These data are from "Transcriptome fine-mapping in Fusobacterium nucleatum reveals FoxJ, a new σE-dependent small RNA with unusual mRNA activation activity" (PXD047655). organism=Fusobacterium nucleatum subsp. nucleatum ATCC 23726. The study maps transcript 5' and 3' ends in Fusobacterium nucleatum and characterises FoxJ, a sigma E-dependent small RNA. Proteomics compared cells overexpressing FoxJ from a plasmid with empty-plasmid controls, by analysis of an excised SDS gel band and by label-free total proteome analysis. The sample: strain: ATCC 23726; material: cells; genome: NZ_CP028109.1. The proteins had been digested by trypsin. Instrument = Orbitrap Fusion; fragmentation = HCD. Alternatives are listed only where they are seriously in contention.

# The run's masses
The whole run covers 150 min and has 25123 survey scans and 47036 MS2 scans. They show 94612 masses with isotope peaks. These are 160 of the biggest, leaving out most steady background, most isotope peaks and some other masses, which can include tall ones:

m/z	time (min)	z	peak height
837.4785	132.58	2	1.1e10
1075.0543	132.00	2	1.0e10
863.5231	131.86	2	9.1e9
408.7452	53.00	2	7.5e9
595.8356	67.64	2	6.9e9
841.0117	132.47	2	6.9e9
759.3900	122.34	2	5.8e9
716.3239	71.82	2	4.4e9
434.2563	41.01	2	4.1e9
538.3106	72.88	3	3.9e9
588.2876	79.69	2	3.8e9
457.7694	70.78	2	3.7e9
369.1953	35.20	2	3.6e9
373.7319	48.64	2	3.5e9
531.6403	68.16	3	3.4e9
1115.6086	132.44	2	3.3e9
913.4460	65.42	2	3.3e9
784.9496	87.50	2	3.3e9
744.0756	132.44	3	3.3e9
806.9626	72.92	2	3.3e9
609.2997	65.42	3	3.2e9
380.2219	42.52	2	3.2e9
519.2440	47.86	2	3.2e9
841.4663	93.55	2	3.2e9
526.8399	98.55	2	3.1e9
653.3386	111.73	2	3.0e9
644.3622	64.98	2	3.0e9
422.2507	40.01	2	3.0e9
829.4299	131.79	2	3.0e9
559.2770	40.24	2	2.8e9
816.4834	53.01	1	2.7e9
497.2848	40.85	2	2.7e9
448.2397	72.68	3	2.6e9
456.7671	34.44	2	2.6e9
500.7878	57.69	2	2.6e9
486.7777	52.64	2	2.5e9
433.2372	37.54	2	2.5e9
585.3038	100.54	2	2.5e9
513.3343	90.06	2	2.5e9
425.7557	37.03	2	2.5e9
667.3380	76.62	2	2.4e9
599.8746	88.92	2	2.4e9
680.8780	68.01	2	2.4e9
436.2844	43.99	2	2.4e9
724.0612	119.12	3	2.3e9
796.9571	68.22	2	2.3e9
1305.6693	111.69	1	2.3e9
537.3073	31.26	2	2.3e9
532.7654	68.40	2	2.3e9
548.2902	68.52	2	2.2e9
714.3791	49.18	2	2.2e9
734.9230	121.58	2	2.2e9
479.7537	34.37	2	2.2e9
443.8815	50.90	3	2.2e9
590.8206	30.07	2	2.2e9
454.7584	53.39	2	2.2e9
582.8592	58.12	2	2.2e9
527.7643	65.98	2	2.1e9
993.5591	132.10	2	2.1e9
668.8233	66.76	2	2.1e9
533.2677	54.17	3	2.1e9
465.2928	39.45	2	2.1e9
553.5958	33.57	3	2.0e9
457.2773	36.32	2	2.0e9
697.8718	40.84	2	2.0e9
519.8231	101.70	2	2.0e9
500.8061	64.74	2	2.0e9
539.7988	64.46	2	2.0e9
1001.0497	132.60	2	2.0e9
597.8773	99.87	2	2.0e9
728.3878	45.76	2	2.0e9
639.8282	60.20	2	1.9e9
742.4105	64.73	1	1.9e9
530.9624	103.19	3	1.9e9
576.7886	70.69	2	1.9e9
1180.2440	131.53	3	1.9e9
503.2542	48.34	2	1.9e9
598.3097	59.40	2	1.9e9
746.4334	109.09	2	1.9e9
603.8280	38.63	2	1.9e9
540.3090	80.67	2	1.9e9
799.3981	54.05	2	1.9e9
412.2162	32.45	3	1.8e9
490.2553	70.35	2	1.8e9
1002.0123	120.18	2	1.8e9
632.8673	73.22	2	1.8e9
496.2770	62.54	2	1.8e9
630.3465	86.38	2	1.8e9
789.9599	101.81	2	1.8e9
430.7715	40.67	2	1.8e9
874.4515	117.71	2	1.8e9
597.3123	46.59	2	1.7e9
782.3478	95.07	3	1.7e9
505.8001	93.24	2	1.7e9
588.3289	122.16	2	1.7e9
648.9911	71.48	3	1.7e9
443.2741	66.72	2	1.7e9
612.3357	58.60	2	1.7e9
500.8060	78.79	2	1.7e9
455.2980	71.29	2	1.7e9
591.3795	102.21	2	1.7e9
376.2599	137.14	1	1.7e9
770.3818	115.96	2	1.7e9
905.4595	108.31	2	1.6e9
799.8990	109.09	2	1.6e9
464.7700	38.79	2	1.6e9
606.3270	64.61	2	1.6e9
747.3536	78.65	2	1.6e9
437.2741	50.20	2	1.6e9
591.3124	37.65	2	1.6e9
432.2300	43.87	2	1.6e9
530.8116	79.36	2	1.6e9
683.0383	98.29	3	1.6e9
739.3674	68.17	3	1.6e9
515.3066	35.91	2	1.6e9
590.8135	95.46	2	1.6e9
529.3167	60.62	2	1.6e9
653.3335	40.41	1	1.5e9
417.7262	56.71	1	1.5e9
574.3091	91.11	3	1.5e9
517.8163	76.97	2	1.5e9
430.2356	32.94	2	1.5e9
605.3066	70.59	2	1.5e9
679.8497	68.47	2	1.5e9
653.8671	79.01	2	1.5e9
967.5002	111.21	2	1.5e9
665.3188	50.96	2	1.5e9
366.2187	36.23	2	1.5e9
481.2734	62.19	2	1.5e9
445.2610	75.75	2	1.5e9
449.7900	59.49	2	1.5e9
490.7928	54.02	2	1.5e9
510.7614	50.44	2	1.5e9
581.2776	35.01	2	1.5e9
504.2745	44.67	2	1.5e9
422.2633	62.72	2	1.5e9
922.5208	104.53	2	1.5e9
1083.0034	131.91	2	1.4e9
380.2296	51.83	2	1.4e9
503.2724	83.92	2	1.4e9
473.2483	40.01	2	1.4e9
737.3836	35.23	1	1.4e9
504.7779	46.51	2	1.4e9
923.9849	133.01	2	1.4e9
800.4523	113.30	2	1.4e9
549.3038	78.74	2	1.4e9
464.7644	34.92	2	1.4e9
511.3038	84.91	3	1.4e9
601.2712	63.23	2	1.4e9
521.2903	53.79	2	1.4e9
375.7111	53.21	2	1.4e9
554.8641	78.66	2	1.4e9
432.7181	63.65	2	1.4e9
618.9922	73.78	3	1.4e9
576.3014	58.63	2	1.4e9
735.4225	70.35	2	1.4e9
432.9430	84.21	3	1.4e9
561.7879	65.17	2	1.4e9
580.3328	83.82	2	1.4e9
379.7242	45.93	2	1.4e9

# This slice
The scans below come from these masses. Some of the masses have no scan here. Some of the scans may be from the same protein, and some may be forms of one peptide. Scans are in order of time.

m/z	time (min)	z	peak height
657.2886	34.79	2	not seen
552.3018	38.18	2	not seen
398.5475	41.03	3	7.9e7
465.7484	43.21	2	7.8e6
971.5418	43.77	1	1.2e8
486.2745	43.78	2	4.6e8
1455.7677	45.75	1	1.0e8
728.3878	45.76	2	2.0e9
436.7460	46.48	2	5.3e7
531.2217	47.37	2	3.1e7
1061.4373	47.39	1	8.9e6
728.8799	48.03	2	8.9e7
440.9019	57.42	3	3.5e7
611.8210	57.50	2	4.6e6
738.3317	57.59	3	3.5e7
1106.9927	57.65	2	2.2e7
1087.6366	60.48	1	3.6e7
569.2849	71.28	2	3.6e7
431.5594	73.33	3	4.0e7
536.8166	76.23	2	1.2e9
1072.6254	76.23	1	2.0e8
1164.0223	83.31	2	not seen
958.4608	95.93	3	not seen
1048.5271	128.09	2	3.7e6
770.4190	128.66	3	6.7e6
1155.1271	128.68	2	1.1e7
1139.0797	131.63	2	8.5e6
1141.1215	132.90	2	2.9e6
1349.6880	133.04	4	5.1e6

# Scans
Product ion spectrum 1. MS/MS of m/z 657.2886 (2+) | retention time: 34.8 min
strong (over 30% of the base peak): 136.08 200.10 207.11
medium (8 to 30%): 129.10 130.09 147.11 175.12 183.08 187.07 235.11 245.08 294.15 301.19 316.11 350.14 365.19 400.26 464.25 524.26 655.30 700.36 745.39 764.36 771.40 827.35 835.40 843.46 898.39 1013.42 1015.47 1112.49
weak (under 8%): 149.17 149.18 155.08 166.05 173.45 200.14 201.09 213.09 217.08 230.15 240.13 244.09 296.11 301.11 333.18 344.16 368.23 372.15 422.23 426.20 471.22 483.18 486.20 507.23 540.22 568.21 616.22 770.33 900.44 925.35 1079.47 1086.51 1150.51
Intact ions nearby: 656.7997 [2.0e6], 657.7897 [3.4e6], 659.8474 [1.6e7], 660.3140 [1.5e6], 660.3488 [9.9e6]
Match: YADEAGNEVAM[+15.9949]K
Reliability: very high, 99%
Protein: C-type lysozyme inhibitor domain-containing protein (HMPREF0397_2051, D5RFR6)
Ion assignments:
129.10 → y1-H2O
130.09 → y1-NH3
136.08 → imm(Y)
147.11 → y1
207.11 → a2
230.15 → y2-CH4SO
235.11 → b2
294.15 → y2
301.11 → int GNE
301.19 → y3-CH4SO
316.11 → int ADE
350.14 → b3
365.19 → y3
372.15 → int EAGN
400.26 → y4-CH4SO
464.25 → y4
700.36 → y7-CH4SO
764.36 → y7
771.40 → y8-CH4SO
835.40 → y8
900.44 → y9-CH4SO
1015.47 → y10-CH4SO
1079.47 → y10
1086.51 → y11-CH4SO
1150.51 → y11

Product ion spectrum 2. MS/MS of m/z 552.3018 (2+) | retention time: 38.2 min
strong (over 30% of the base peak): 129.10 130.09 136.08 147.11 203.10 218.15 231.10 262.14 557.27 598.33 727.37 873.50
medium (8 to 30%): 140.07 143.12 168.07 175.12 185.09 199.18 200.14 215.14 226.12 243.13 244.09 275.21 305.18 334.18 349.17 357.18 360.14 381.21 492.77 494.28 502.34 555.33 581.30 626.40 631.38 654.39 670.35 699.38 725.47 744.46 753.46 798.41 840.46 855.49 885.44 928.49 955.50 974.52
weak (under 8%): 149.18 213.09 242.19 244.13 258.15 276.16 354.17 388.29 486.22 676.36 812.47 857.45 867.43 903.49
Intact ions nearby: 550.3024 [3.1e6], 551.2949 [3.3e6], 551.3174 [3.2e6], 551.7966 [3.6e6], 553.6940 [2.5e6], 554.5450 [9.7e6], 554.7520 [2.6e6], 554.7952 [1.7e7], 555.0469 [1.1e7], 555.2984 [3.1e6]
Match: TEELENLKK
Reliability: very high, 99%
Protein: RecF/RecN/SMC N-terminal domain protein (HMPREF0397_2082, D5RFU7)
Ion assignments:
129.10 → y1-H2O
130.09 → y1-NH3
147.11 → y1
203.10 → a2
213.09 → b2-H2O
231.10 → b2
275.21 → y2
357.18 → int LEN
360.14 → b3
388.29 → y3
486.22 → int ELEN
492.77 → y8-H2O^2+
502.34 → y4
631.38 → y5
744.46 → y6
855.49 → y7-H2O
873.50 → y7
Looks chimeric with: DGRIDIQSAK (2+), giving y2 218.15, y3 305.18, b5 557.27, b6 670.35, b7 798.41, b8 885.44

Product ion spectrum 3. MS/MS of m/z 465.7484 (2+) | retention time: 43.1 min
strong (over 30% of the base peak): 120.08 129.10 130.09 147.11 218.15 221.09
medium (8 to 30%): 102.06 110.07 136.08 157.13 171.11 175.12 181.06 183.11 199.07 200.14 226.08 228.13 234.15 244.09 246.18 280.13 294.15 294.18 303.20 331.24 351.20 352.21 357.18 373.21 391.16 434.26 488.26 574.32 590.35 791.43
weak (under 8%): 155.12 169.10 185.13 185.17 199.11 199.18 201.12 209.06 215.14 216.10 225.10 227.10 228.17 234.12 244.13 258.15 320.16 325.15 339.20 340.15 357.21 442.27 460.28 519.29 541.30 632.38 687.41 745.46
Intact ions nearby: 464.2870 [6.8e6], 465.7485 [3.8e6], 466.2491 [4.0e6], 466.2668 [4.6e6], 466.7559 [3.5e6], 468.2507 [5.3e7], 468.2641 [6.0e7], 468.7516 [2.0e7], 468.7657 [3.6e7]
Match: ENLNEIAK
Reliability: very high, 99%
Protein: Uracil phosphoribosyltransferase (upp, Q8RG35)
Ion assignments:
102.06 → a1
129.10 → y1-H2O
130.09 → y1-NH3
147.11 → y1
200.14 → y2-H2O
201.12 → y2-NH3
216.10 → a2
218.15 → y2
226.08 → b2-H2O
244.09 → b2
331.24 → y3
340.15 → b3-NH3
357.18 → b3
442.27 → y4-H2O
460.28 → y4
574.32 → y5
687.41 → y6

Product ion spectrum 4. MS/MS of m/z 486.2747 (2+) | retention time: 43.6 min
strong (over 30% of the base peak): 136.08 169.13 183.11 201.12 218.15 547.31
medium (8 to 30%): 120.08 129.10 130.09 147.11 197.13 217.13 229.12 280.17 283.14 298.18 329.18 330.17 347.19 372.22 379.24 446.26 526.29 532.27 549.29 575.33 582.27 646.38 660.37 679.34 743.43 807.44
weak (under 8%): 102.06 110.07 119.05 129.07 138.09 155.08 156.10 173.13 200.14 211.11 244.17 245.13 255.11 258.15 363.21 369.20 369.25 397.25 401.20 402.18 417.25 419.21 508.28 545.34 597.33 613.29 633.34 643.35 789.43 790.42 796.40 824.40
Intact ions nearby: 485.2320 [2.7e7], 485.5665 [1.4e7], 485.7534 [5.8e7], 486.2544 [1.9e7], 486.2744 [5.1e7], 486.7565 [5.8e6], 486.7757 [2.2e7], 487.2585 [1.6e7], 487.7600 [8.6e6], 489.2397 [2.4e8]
Match: EVPVTVEAK
Reliability: very high, 99%
Protein: C-type lysozyme inhibitor domain-containing protein (HMPREF0397_2051, D5RFR6)
Ion assignments:
102.06 → a1
129.10 → y1-H2O
130.09 → y1-NH3
147.11 → y1
169.13 → int VP-CO
197.13 → int VP
200.14 → y2-H2O
201.12 → a2
211.11 → b2-H2O
218.15 → y2
229.12 → b2
298.18 → a3
329.18 → y3-H2O
330.17 → y3-NH3
347.19 → y3
363.21 → y7-H2O^2+
372.22 → y7^2+
397.25 → int VPVT
401.20 → int TVEA
446.26 → y4
508.28 → b5-H2O
526.29 → b5
547.31 → y5
597.33 → int PVTVEA
646.38 → y6
743.43 → y7
Looks chimeric with: YFDRLEK (2+), giving y4 545.34, b4 582.27, y5 660.37, y6 807.44, b6 824.40

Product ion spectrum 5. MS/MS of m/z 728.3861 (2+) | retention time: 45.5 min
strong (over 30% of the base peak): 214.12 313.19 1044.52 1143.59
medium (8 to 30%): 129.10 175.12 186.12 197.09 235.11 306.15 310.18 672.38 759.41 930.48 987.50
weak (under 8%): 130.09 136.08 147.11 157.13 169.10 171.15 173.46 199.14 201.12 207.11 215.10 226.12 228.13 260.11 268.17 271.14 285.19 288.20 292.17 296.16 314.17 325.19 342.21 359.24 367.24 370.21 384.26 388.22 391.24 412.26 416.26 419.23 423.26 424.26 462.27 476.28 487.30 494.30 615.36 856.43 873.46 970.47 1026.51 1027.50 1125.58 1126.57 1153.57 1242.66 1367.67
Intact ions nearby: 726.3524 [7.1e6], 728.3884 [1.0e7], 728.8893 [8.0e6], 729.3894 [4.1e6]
Match: VNVVGGGNSGQAGAIR
Reliability: very high, 99%
Protein: Small ribosomal subunit protein uS9 (rpsI, Q8RGG8)
Ion assignments:
171.15 → int VV-CO
175.12 → y1
186.12 → a2
197.09 → b2-NH3
199.14 → int VV
214.12 → b2
271.14 → int VGGG
285.19 → a3
288.20 → y2
296.16 → b3-NH3
313.19 → b3
342.21 → y3-NH3
359.24 → y3
370.21 → int NVVG
384.26 → a4
412.26 → b4
416.26 → y4
487.30 → y5
615.36 → y6
672.38 → y7
759.41 → y8
856.43 → y9-NH3
873.46 → y9
930.48 → y10
970.47 → y11-NH3
987.50 → y11
1026.51 → y12-H2O
1027.50 → y12-NH3
1044.52 → y12
1125.58 → y13-H2O
1126.57 → y13-NH3
1143.59 → y13
1242.66 → y14

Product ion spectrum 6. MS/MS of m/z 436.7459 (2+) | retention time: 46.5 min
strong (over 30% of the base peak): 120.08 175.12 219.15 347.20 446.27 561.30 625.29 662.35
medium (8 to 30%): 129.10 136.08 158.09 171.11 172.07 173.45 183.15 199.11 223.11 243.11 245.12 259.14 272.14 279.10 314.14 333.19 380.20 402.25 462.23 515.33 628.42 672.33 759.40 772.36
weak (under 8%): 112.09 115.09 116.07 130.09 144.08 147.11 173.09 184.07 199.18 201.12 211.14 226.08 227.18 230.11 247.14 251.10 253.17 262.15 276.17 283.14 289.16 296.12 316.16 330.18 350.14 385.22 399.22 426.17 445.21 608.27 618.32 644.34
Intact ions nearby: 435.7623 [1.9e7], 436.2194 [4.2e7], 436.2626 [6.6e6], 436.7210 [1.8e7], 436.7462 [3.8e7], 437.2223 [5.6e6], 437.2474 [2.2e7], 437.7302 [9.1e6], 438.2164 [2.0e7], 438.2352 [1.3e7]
Match: LPTDIASR
Reliability: very high, 99%
Protein: Uracil phosphoribosyltransferase (upp, Q8RG35)
Ion assignments:
112.09 → imm(R-NH3)
158.09 → y1-NH3
175.12 → y1
183.15 → a2
211.14 → b2
245.12 → y2-NH3
262.15 → y2
296.12 → int PTD-H2O
314.14 → int PTD
316.16 → y3-NH3
333.19 → y3
380.20 → y7^2+
446.27 → y4
561.30 → y5
644.34 → y6-H2O
662.35 → y6
759.40 → y7
Looks chimeric with: VFYDATR (2+), giving b2 247.14, y2 276.17, y3 347.20, y4 462.23, y5 625.29, y6 772.36

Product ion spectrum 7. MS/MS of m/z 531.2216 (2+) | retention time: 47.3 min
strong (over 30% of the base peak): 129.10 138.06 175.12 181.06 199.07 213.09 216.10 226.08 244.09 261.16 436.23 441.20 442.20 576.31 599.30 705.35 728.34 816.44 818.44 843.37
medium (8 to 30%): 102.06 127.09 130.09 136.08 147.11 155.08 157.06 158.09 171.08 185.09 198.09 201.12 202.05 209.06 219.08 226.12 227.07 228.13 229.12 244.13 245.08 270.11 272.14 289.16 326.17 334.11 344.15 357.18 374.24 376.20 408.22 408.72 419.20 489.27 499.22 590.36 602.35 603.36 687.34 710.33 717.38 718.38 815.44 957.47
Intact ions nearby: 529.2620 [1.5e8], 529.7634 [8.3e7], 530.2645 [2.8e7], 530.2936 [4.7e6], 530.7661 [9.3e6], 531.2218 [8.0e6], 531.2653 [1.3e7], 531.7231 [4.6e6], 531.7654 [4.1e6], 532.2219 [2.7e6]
Match: AM[+15.9949]DEYFGGR
Reliability: very high, 99%
Protein: Small ribosomal subunit protein uS9 (rpsI, Q8RGG8)
Ion assignments:
102.06 → imm(E)
136.08 → imm(Y)
155.08 → b2-CH4SO
158.09 → y1-NH3
175.12 → y1
219.08 → b2
270.11 → b3-CH4SO
272.14 → y3-NH3
289.16 → y3
334.11 → b3
419.20 → y4-NH3
436.23 → y4
499.22 → prec-CH4SO^2+
599.30 → y5
710.33 → y6-H2O
728.34 → y6
843.37 → y7
Looks chimeric with: NELESISNR (2+), giving b2 244.09, b3 357.18, y3 376.20, y5 576.31, y6 705.35, y7 818.44

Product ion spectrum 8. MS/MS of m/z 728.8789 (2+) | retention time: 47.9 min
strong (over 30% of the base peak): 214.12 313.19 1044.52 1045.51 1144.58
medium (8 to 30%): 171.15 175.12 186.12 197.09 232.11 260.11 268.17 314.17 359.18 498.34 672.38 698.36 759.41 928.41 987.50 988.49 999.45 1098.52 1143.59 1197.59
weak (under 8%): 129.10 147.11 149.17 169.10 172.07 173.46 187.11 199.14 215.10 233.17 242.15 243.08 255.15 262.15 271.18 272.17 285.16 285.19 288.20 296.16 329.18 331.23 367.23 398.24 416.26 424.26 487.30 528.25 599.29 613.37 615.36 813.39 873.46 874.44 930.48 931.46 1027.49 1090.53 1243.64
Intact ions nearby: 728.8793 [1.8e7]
Against scan 5, this peptide measures about 0.99 Da heavier. Shared peaks include that scan's b3, y1, y2, y4, y5, y6, y7 and y8. Moved by the same mass: that scan's y9 to 874.44, y10 to 931.46, y11 to 988.49, y12 to 1045.51, y13 to 1144.58.
Match: VNVVGGGN[+0.9840]SGQAGAIR
Reliability: very high, 98%
Protein: Small ribosomal subunit protein uS9 (rpsI, Q8RGG8)
Ion assignments:
171.15 → int VV-CO
172.07 → int GGG
175.12 → y1
186.12 → a2
197.09 → b2-NH3
199.14 → int VV
214.12 → b2
242.15 → int GAI
271.18 → y2-NH3
285.19 → a3
288.20 → y2
296.16 → b3-NH3
313.19 → b3
416.26 → y4
487.30 → y5
615.36 → y6
672.38 → y7
759.41 → y8
874.44 → y9
931.46 → y10
988.49 → y11
1027.49 → y12-H2O
1045.51 → y12
1098.52 → b13
1144.58 → y13
1243.64 → y14

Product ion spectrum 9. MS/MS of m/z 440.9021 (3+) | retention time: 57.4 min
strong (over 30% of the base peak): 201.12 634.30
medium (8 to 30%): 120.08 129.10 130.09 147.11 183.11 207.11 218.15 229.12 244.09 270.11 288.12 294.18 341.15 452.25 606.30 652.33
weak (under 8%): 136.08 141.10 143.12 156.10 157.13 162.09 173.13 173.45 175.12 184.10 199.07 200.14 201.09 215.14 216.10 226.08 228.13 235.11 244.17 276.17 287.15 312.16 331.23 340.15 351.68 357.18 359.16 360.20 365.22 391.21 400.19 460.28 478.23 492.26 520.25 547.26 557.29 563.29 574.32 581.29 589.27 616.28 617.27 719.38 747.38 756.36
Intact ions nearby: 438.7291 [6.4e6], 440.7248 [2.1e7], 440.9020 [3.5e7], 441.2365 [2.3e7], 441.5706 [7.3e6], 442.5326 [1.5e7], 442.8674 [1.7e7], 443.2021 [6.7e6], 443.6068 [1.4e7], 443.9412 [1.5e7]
Compared with scan 3, this peptide measures about 390.20 Da heavier. The peaks in common include scan 3's y1, y2, y3, y4 and y5. Moved by the same mass: scan 3's b2 to 634.30 (b5 here), b3 to 747.38 (b6 here).
Match: SFRENLNEIAK
Reliability: very high, 99%
Protein: Uracil phosphoribosyltransferase (upp, Q8RG35)
Ion assignments:
120.08 → imm(F)
129.10 → y1-H2O
130.09 → y1-NH3
147.11 → y1
200.14 → y2-H2O
201.12 → y2-NH3
207.11 → a2
216.10 → int EN-CO
218.15 → y2
226.08 → int EN-H2O
228.13 → int NL
235.11 → b2
244.09 → int EN
331.23 → y3
357.18 → int ENL
391.21 → b3
400.19 → int REN
460.28 → y4
492.26 → a4
520.25 → b4
547.26 → int FREN
557.29 → y5-NH3
574.32 → y5
606.30 → a5
616.28 → b5-H2O
617.27 → b5-NH3
634.30 → b5
719.38 → a6
747.38 → b6
Looks chimeric with: DLAESAFK (2+), giving b2 229.12, y2 294.18, y3 365.22, y4 452.25, y5 581.29, y6 652.33

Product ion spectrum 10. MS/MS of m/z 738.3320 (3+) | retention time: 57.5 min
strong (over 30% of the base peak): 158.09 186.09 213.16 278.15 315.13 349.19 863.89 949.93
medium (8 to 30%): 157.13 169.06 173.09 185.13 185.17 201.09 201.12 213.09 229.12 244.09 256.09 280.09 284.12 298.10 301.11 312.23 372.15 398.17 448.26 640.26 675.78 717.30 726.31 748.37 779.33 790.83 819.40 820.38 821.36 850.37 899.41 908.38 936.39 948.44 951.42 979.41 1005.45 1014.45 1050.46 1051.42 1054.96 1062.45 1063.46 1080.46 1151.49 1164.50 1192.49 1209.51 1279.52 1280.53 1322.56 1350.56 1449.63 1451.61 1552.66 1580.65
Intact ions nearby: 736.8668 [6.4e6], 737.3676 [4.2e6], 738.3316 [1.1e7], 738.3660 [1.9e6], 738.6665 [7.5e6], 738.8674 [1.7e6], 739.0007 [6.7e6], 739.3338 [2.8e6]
Match: NAETASGERYADEAGNEVAMK
Reliability: very high, 99%
Protein: C-type lysozyme inhibitor domain-containing protein (HMPREF0397_2051, D5RFR6)
Ion assignments:
158.09 → a2
169.06 → b2-NH3
173.09 → int TA
186.09 → b2
201.09 → int AE
201.12 → int EV-CO
229.12 → int EV
244.09 → int NE
278.15 → y2
298.10 → b3-NH3
301.11 → int GNE
315.13 → b3
349.19 → y3
372.15 → int EAGN
398.17 → b4-H2O
448.26 → y4
748.37 → y7
819.40 → y8
820.38 → y15^2+
863.89 → y16^2+
899.41 → y17^2+
948.44 → y9
949.93 → y18^2+
1005.45 → y19-H2O^2+
1014.45 → y19^2+
1062.45 → b10-NH3
1063.46 → y10

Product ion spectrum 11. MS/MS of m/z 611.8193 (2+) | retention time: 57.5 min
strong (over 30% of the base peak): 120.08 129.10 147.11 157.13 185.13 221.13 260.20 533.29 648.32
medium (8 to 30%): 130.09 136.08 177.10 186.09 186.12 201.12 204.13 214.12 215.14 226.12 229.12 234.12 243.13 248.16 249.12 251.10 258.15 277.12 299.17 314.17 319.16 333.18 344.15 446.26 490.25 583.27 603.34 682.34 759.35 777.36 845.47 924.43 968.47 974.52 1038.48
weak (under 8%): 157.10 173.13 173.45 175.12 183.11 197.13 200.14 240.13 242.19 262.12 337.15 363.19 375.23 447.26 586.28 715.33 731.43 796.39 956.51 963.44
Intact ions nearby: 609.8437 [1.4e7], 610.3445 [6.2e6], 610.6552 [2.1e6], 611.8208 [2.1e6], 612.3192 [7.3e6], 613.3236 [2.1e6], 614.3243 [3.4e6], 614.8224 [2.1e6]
Match: TFENKLDDLK
Reliability: very high, 99%
Protein: RecF/RecN/SMC N-terminal domain protein (HMPREF0397_2082, D5RFU7)
Ion assignments:
120.08 → imm(F)
129.10 → y1-H2O
130.09 → y1-NH3
147.11 → y1
221.13 → a2
242.19 → y2-H2O
249.12 → b2
260.20 → y2
344.15 → int LDD
375.23 → y3
490.25 → y4
603.34 → y5
731.43 → y6
845.47 → y7
956.51 → y8-H2O
963.44 → b8
974.52 → y8

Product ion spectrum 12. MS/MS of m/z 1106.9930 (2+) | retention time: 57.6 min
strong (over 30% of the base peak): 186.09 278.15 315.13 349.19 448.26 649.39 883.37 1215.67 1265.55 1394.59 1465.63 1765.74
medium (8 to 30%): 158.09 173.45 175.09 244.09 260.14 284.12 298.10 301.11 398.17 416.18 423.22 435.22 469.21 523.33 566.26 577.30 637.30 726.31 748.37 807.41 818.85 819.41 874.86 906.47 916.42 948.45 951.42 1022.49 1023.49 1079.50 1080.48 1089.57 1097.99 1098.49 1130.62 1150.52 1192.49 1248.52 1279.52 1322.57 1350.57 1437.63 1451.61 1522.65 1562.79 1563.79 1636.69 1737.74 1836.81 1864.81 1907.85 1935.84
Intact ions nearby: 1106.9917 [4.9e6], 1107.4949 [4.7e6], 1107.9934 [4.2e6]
Same neutral mass as scan 10, at another charge and at about the same time. Recurring here: that scan's b2, b3, y2, y3, y4, y7, y8 and y9.
Match: NAETASGERYADEAGNEVAMK
Reliability: very high, 99%
Protein: C-type lysozyme inhibitor domain-containing protein (HMPREF0397_2051, D5RFR6)
Ion assignments:
158.09 → a2
186.09 → b2
244.09 → int NE
260.14 → y2-H2O
278.15 → y2
298.10 → b3-NH3
301.11 → int GNE
315.13 → b3
349.19 → y3
398.17 → b4-H2O
416.18 → b4
448.26 → y4
469.21 → b5-H2O
577.30 → y5
748.37 → y7
818.85 → b16^2+
819.41 → y8
874.86 → b17-NH3^2+
883.37 → b17^2+
916.42 → b9
948.45 → y9
1097.99 → prec-H2O^2+
1098.49 → prec-NH3^2+
1150.52 → b11
1248.52 → b12-NH3
1265.55 → b12
1394.59 → b13
1437.63 → a14
1465.63 → b14
1522.65 → b15
1636.69 → b16
1737.74 → a17
1765.74 → b17
1836.81 → a18
1864.81 → b18
1907.85 → a19
1935.84 → b19

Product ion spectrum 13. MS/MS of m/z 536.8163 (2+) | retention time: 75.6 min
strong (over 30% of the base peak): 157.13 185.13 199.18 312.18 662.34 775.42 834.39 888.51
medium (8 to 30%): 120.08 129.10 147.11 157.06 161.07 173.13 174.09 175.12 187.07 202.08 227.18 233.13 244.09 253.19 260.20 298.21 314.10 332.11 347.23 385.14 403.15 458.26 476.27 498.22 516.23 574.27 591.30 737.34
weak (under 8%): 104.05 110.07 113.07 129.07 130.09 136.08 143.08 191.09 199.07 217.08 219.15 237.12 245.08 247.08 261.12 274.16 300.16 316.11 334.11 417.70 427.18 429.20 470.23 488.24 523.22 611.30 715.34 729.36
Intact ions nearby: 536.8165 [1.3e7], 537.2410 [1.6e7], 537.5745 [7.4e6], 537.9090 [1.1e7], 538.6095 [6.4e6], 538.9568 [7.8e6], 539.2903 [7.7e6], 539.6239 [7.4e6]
Match: ALLLADESLK
Reliability: very high, 99%
Protein: Small ribosomal subunit protein uS9 (rpsI, Q8RGG8)
Ion assignments:
129.10 → y1-H2O
130.09 → y1-NH3
147.11 → y1
157.13 → a2
185.13 → b2
187.07 → int AD
199.07 → int ES-H2O
199.18 → int LL-CO
217.08 → int ES
227.18 → int LL
245.08 → int DE
260.20 → y2
298.21 → b3
300.16 → int LAD
314.10 → int DES-H2O
316.11 → int ADE
332.11 → int DES
347.23 → y3
403.15 → int ADES
429.20 → int LADE
458.26 → y4-H2O
476.27 → y4
574.27 → y5-NH3
591.30 → y5
662.34 → y6
775.42 → y7
888.51 → y8

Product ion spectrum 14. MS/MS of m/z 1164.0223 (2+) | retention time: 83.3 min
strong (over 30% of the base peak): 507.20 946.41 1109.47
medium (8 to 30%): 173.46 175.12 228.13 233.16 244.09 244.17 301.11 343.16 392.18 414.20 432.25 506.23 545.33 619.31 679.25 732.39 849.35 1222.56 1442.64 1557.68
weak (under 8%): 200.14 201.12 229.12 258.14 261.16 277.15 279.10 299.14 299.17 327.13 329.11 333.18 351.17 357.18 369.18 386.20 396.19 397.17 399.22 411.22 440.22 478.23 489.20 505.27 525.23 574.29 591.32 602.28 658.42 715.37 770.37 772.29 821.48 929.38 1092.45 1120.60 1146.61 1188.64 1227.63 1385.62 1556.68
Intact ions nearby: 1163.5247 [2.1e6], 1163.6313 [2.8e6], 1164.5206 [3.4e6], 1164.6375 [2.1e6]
Match: IDQGLNEN[+0.9840]GYIYPGLGDC[+57.0215]GDR
Reliability: moderate, 65%
Other candidates: IDQGLNENGYIYPGLGDC[+57.0215]GDR at M+1 [very low, 35%]
A deamidated peptide is hard to tell from a heavier isotope of the unmodified one.
Protein: Uracil phosphoribosyltransferase (upp, Q8RG35)
Ion assignments (first sequence):
175.12 → y1
200.14 → int LN-CO
201.12 → a2
228.13 → int LN
229.12 → b2
244.09 → int DQ
277.15 → int YI
299.17 → int QGL
301.11 → int DQG
343.16 → int GLGD
357.18 → b3
386.20 → a4
396.19 → b4-H2O
397.17 → b4-NH3
414.20 → b4
440.22 → int YIY
507.20 → y4
679.25 → y6
770.37 → b7
849.35 → y8
929.38 → y9-NH3
946.41 → y9
1092.45 → y10-NH3
1109.47 → y10
1222.56 → y11
1385.62 → y12
1442.64 → y13
1557.68 → y14

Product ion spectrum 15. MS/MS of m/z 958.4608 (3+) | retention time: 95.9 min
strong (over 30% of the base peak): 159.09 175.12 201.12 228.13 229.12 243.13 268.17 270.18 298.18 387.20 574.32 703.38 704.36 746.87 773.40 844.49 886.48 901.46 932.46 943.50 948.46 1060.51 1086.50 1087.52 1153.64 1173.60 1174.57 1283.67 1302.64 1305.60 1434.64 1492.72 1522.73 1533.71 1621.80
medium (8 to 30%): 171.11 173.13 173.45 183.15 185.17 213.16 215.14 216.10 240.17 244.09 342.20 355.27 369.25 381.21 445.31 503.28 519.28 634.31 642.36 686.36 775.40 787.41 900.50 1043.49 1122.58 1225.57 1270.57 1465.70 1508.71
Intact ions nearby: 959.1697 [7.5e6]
Match: IDQGLNENGYIYPGLGDC[+57.0215]GDRIFGTK at M+1
Reliability: low, 55%
Protein: Uracil phosphoribosyltransferase (upp, Q8RG35), if the peptide is right
Ion assignments:
201.12 → a2
229.12 → b2
746.87 → y14^2+
1043.49 → y19-NH3^2+
1086.50 → b10-H2O
1225.57 → y11
1492.72 → y14

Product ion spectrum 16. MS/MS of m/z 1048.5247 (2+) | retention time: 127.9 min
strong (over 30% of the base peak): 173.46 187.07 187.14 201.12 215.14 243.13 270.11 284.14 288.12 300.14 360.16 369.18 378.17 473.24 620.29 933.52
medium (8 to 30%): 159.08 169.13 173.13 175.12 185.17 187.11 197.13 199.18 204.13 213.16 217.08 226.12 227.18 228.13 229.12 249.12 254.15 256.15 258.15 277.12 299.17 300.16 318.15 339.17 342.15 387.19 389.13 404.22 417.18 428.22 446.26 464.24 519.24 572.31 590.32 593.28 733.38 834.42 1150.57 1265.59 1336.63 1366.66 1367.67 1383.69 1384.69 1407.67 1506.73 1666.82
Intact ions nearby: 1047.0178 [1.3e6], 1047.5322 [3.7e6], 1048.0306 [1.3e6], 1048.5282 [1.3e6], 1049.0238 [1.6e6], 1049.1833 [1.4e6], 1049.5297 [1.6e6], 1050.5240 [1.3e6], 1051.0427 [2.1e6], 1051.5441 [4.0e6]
Match: EFTLVVAADGSTATLTDAEGK
Reliability: very high, 99%
Protein: C-type lysozyme inhibitor domain-containing protein (HMPREF0397_2051, D5RFR6)
Ion assignments:
187.11 → y2-NH3
204.13 → y2
249.12 → a2
270.11 → int TDA-H2O
277.12 → b2
288.12 → int TDA
360.16 → b3-H2O
378.17 → b3
387.19 → y4-NH3
404.22 → y4
473.24 → b4-H2O
519.24 → y5
572.31 → b5-H2O
590.32 → b5
620.29 → y6
733.38 → y7
834.42 → y8
1150.57 → y12
1265.59 → y13
1336.63 → y14
1407.67 → y15
1506.73 → y16

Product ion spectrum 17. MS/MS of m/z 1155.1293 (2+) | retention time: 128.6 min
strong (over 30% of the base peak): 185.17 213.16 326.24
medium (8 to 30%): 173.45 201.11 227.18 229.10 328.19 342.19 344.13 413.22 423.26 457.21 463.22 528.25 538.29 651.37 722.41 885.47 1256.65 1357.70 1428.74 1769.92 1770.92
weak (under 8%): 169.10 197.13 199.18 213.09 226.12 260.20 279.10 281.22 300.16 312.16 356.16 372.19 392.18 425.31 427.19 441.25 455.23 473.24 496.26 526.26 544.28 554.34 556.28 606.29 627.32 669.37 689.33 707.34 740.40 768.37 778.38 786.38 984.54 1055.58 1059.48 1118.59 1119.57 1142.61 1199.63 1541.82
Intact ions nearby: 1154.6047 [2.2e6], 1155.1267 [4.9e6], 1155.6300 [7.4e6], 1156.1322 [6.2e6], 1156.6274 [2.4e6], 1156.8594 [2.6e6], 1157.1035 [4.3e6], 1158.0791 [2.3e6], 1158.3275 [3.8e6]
Match: VILVDPMLATGGSAVYAIDYLK
Reliability: very high, 99%
Protein: Uracil phosphoribosyltransferase (upp, Q8RG35)
Ion assignments:
185.17 → a2
199.18 → int IL-CO
201.11 → int PM-CO
213.09 → int DP
213.16 → b2
227.18 → int IL
229.10 → int PM
260.20 → y2
279.10 → int DY
300.16 → int AID
312.16 → int VDP
326.24 → b3
328.19 → int LVD
342.19 → int PML
344.13 → int DPM
392.18 → int IDY
413.22 → int PMLA
423.26 → y3
425.31 → b4
457.21 → int DPML
463.22 → int YAID
538.29 → y4
651.37 → y5
722.41 → y6
885.47 → y7
984.54 → y8
1055.58 → y9
1142.61 → y10
1199.63 → y11
1256.65 → y12
1357.70 → y13
1428.74 → y14
1541.82 → y15
1769.92 → y17
1770.92 → y17 isotope

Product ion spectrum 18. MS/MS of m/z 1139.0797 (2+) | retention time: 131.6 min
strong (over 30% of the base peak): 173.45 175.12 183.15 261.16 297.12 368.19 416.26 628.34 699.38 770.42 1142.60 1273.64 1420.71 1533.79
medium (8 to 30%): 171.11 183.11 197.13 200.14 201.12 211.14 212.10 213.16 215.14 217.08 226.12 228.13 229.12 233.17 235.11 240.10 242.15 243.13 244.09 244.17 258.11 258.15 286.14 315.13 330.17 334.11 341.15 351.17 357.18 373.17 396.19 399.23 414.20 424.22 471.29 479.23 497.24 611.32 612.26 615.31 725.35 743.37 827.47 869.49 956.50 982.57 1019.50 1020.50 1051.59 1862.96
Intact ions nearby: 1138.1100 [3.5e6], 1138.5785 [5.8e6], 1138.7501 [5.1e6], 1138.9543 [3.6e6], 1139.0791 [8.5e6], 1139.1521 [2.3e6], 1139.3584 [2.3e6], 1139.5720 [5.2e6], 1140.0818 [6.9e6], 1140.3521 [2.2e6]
Match: EQGVTDIIFMC[+57.0215]LVAAPDGIAR at M+1
Reliability: very high, 99%
Protein: Uracil phosphoribosyltransferase (upp, Q8RG35)
Ion assignments:
171.11 → int VA
175.12 → y1
183.11 → int VT-H2O
201.12 → int VT
213.16 → int LV
217.08 → int TD
229.12 → int DI
233.17 → int IF-CO
240.10 → b2-H2O
242.15 → int VAA
258.11 → b2
258.15 → int GVT
261.16 → int IF
286.14 → int DGI
297.12 → b3-H2O
315.13 → b3
330.17 → int TDI
341.15 → int APDG
357.18 → int DGIA
373.17 → int GVTD
396.19 → b4-H2O
399.23 → y4-NH3
414.20 → b4
416.26 → y4
497.24 → b5-H2O
611.32 → y6-NH3
612.26 → b6-H2O
628.34 → y6
699.38 → y7
725.35 → b7-H2O
770.42 → y8
869.49 → y9
982.57 → y10
1142.60 → y11
1273.64 → y12
1420.71 → y13
1533.79 → y14
1862.96 → y17

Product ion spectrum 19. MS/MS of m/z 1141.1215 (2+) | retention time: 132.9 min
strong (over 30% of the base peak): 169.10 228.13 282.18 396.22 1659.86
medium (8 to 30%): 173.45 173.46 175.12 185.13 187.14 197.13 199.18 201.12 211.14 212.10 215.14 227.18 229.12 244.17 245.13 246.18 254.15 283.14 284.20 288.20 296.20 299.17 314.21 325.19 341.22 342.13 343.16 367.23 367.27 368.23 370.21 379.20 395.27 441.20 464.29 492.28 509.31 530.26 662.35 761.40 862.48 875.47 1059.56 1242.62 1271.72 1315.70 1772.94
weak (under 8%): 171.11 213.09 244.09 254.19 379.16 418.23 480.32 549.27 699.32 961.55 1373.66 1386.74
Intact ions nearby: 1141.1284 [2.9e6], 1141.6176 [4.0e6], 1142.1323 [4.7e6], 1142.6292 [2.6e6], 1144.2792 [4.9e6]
Match: LNPAIIPEEETLVAIFNEIR
Reliability: high, 90%
Protein: Uncharacterized protein (HMPREF0397_1222, D5RDD7)
Ion assignments:
175.12 → y1
228.13 → b2
282.18 → int PAI
283.14 → int NPA
284.20 → int LVA
288.20 → y2
296.20 → int TLV-H2O
314.21 → int TLV
325.19 → b3
368.23 → a4
379.20 → b4-NH3
395.27 → int PAII
396.22 → b4
492.28 → b5-NH3
509.31 → b5
699.32 → int PEEETL
862.48 → y7
961.55 → y8
1659.86 → y14
1772.94 → y15

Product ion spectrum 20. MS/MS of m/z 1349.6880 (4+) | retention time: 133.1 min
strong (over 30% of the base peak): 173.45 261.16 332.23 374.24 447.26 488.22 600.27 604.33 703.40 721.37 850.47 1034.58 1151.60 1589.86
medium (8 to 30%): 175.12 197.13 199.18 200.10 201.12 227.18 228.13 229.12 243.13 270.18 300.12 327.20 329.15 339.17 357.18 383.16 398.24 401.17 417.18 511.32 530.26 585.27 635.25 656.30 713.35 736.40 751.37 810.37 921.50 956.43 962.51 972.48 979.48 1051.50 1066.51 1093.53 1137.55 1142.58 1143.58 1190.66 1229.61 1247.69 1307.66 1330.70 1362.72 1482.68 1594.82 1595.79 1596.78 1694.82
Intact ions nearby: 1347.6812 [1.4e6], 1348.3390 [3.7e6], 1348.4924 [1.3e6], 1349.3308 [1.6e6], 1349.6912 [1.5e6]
Match: unknown

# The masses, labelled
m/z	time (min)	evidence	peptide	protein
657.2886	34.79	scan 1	YADEAGNEVAM[+15.9949]K	C-type lysozyme inhibitor domain-containing protein (D5RFR6)
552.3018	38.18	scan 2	TEELENLKK	RecF/RecN/SMC N-terminal domain protein (D5RFU7)
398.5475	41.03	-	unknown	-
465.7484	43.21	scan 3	ENLNEIAK	upp
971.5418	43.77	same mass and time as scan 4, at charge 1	EVPVTVEAK	C-type lysozyme inhibitor domain-containing protein (D5RFR6)
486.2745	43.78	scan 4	EVPVTVEAK	C-type lysozyme inhibitor domain-containing protein (D5RFR6)
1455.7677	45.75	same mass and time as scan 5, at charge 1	VNVVGGGNSGQAGAIR	rpsI
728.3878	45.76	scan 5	VNVVGGGNSGQAGAIR	rpsI
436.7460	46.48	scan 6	LPTDIASR	upp
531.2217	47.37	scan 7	AM[+15.9949]DEYFGGR	rpsI
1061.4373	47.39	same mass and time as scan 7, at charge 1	AM[+15.9949]DEYFGGR	rpsI
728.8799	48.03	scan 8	VNVVGGGN[+0.9840]SGQAGAIR	rpsI
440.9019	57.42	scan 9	SFRENLNEIAK	upp
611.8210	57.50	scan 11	TFENKLDDLK	RecF/RecN/SMC N-terminal domain protein (D5RFU7)
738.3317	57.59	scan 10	NAETASGERYADEAGNEVAMK	C-type lysozyme inhibitor domain-containing protein (D5RFR6)
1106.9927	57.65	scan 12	NAETASGERYADEAGNEVAMK	C-type lysozyme inhibitor domain-containing protein (D5RFR6)
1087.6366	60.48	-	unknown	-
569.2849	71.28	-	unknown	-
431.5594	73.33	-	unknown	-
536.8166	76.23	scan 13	ALLLADESLK	rpsI
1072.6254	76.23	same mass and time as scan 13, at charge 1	ALLLADESLK	rpsI
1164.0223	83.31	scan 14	IDQGLNEN[+0.9840]GYIYPGLGDC[+57.0215]GDR (uncertain)	upp
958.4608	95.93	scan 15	IDQGLNENGYIYPGLGDC[+57.0215]GDRIFGTK at M+1 (uncertain)	upp, if the peptide is right
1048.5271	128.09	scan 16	EFTLVVAADGSTATLTDAEGK	C-type lysozyme inhibitor domain-containing protein (D5RFR6)
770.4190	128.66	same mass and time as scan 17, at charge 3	VILVDPMLATGGSAVYAIDYLK	upp
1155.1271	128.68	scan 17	VILVDPMLATGGSAVYAIDYLK	upp
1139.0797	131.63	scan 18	EQGVTDIIFMC[+57.0215]LVAAPDGIAR at M+1	upp
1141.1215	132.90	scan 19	LNPAIIPEEETLVAIFNEIR	Uncharacterized protein (D5RDD7)
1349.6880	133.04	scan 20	unknown	-

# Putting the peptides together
- Scans 1, 4, 10, 12 and 16: 4 peptides of C-type lysozyme inhibitor domain-containing protein (HMPREF0397_2051, D5RFR6). These scans cover residues 64-84, 90-110 and 123-131 of its 131 residues.
- Scans 2 and 11: 2 peptides of RecF/RecN/SMC N-terminal domain protein (HMPREF0397_2082, D5RFU7). These scans cover residues 499-507 and 654-663 of its 923 residues.
- Scans 3, 6, 9, 14, 17 and 18: 6 peptides of Uracil phosphoribosyltransferase (upp, Q8RG35). These scans cover residues 27-37, 116-123, 125-167 and 182-202 of its 207 residues. Scan 15 may belong here too.
- Scans 5, 7, 8 and 13: 3 peptides of Small ribosomal subunit protein uS9 (rpsI, Q8RGG8). These scans cover residues 36-44, 68-83 and 89-98 of its 133 residues.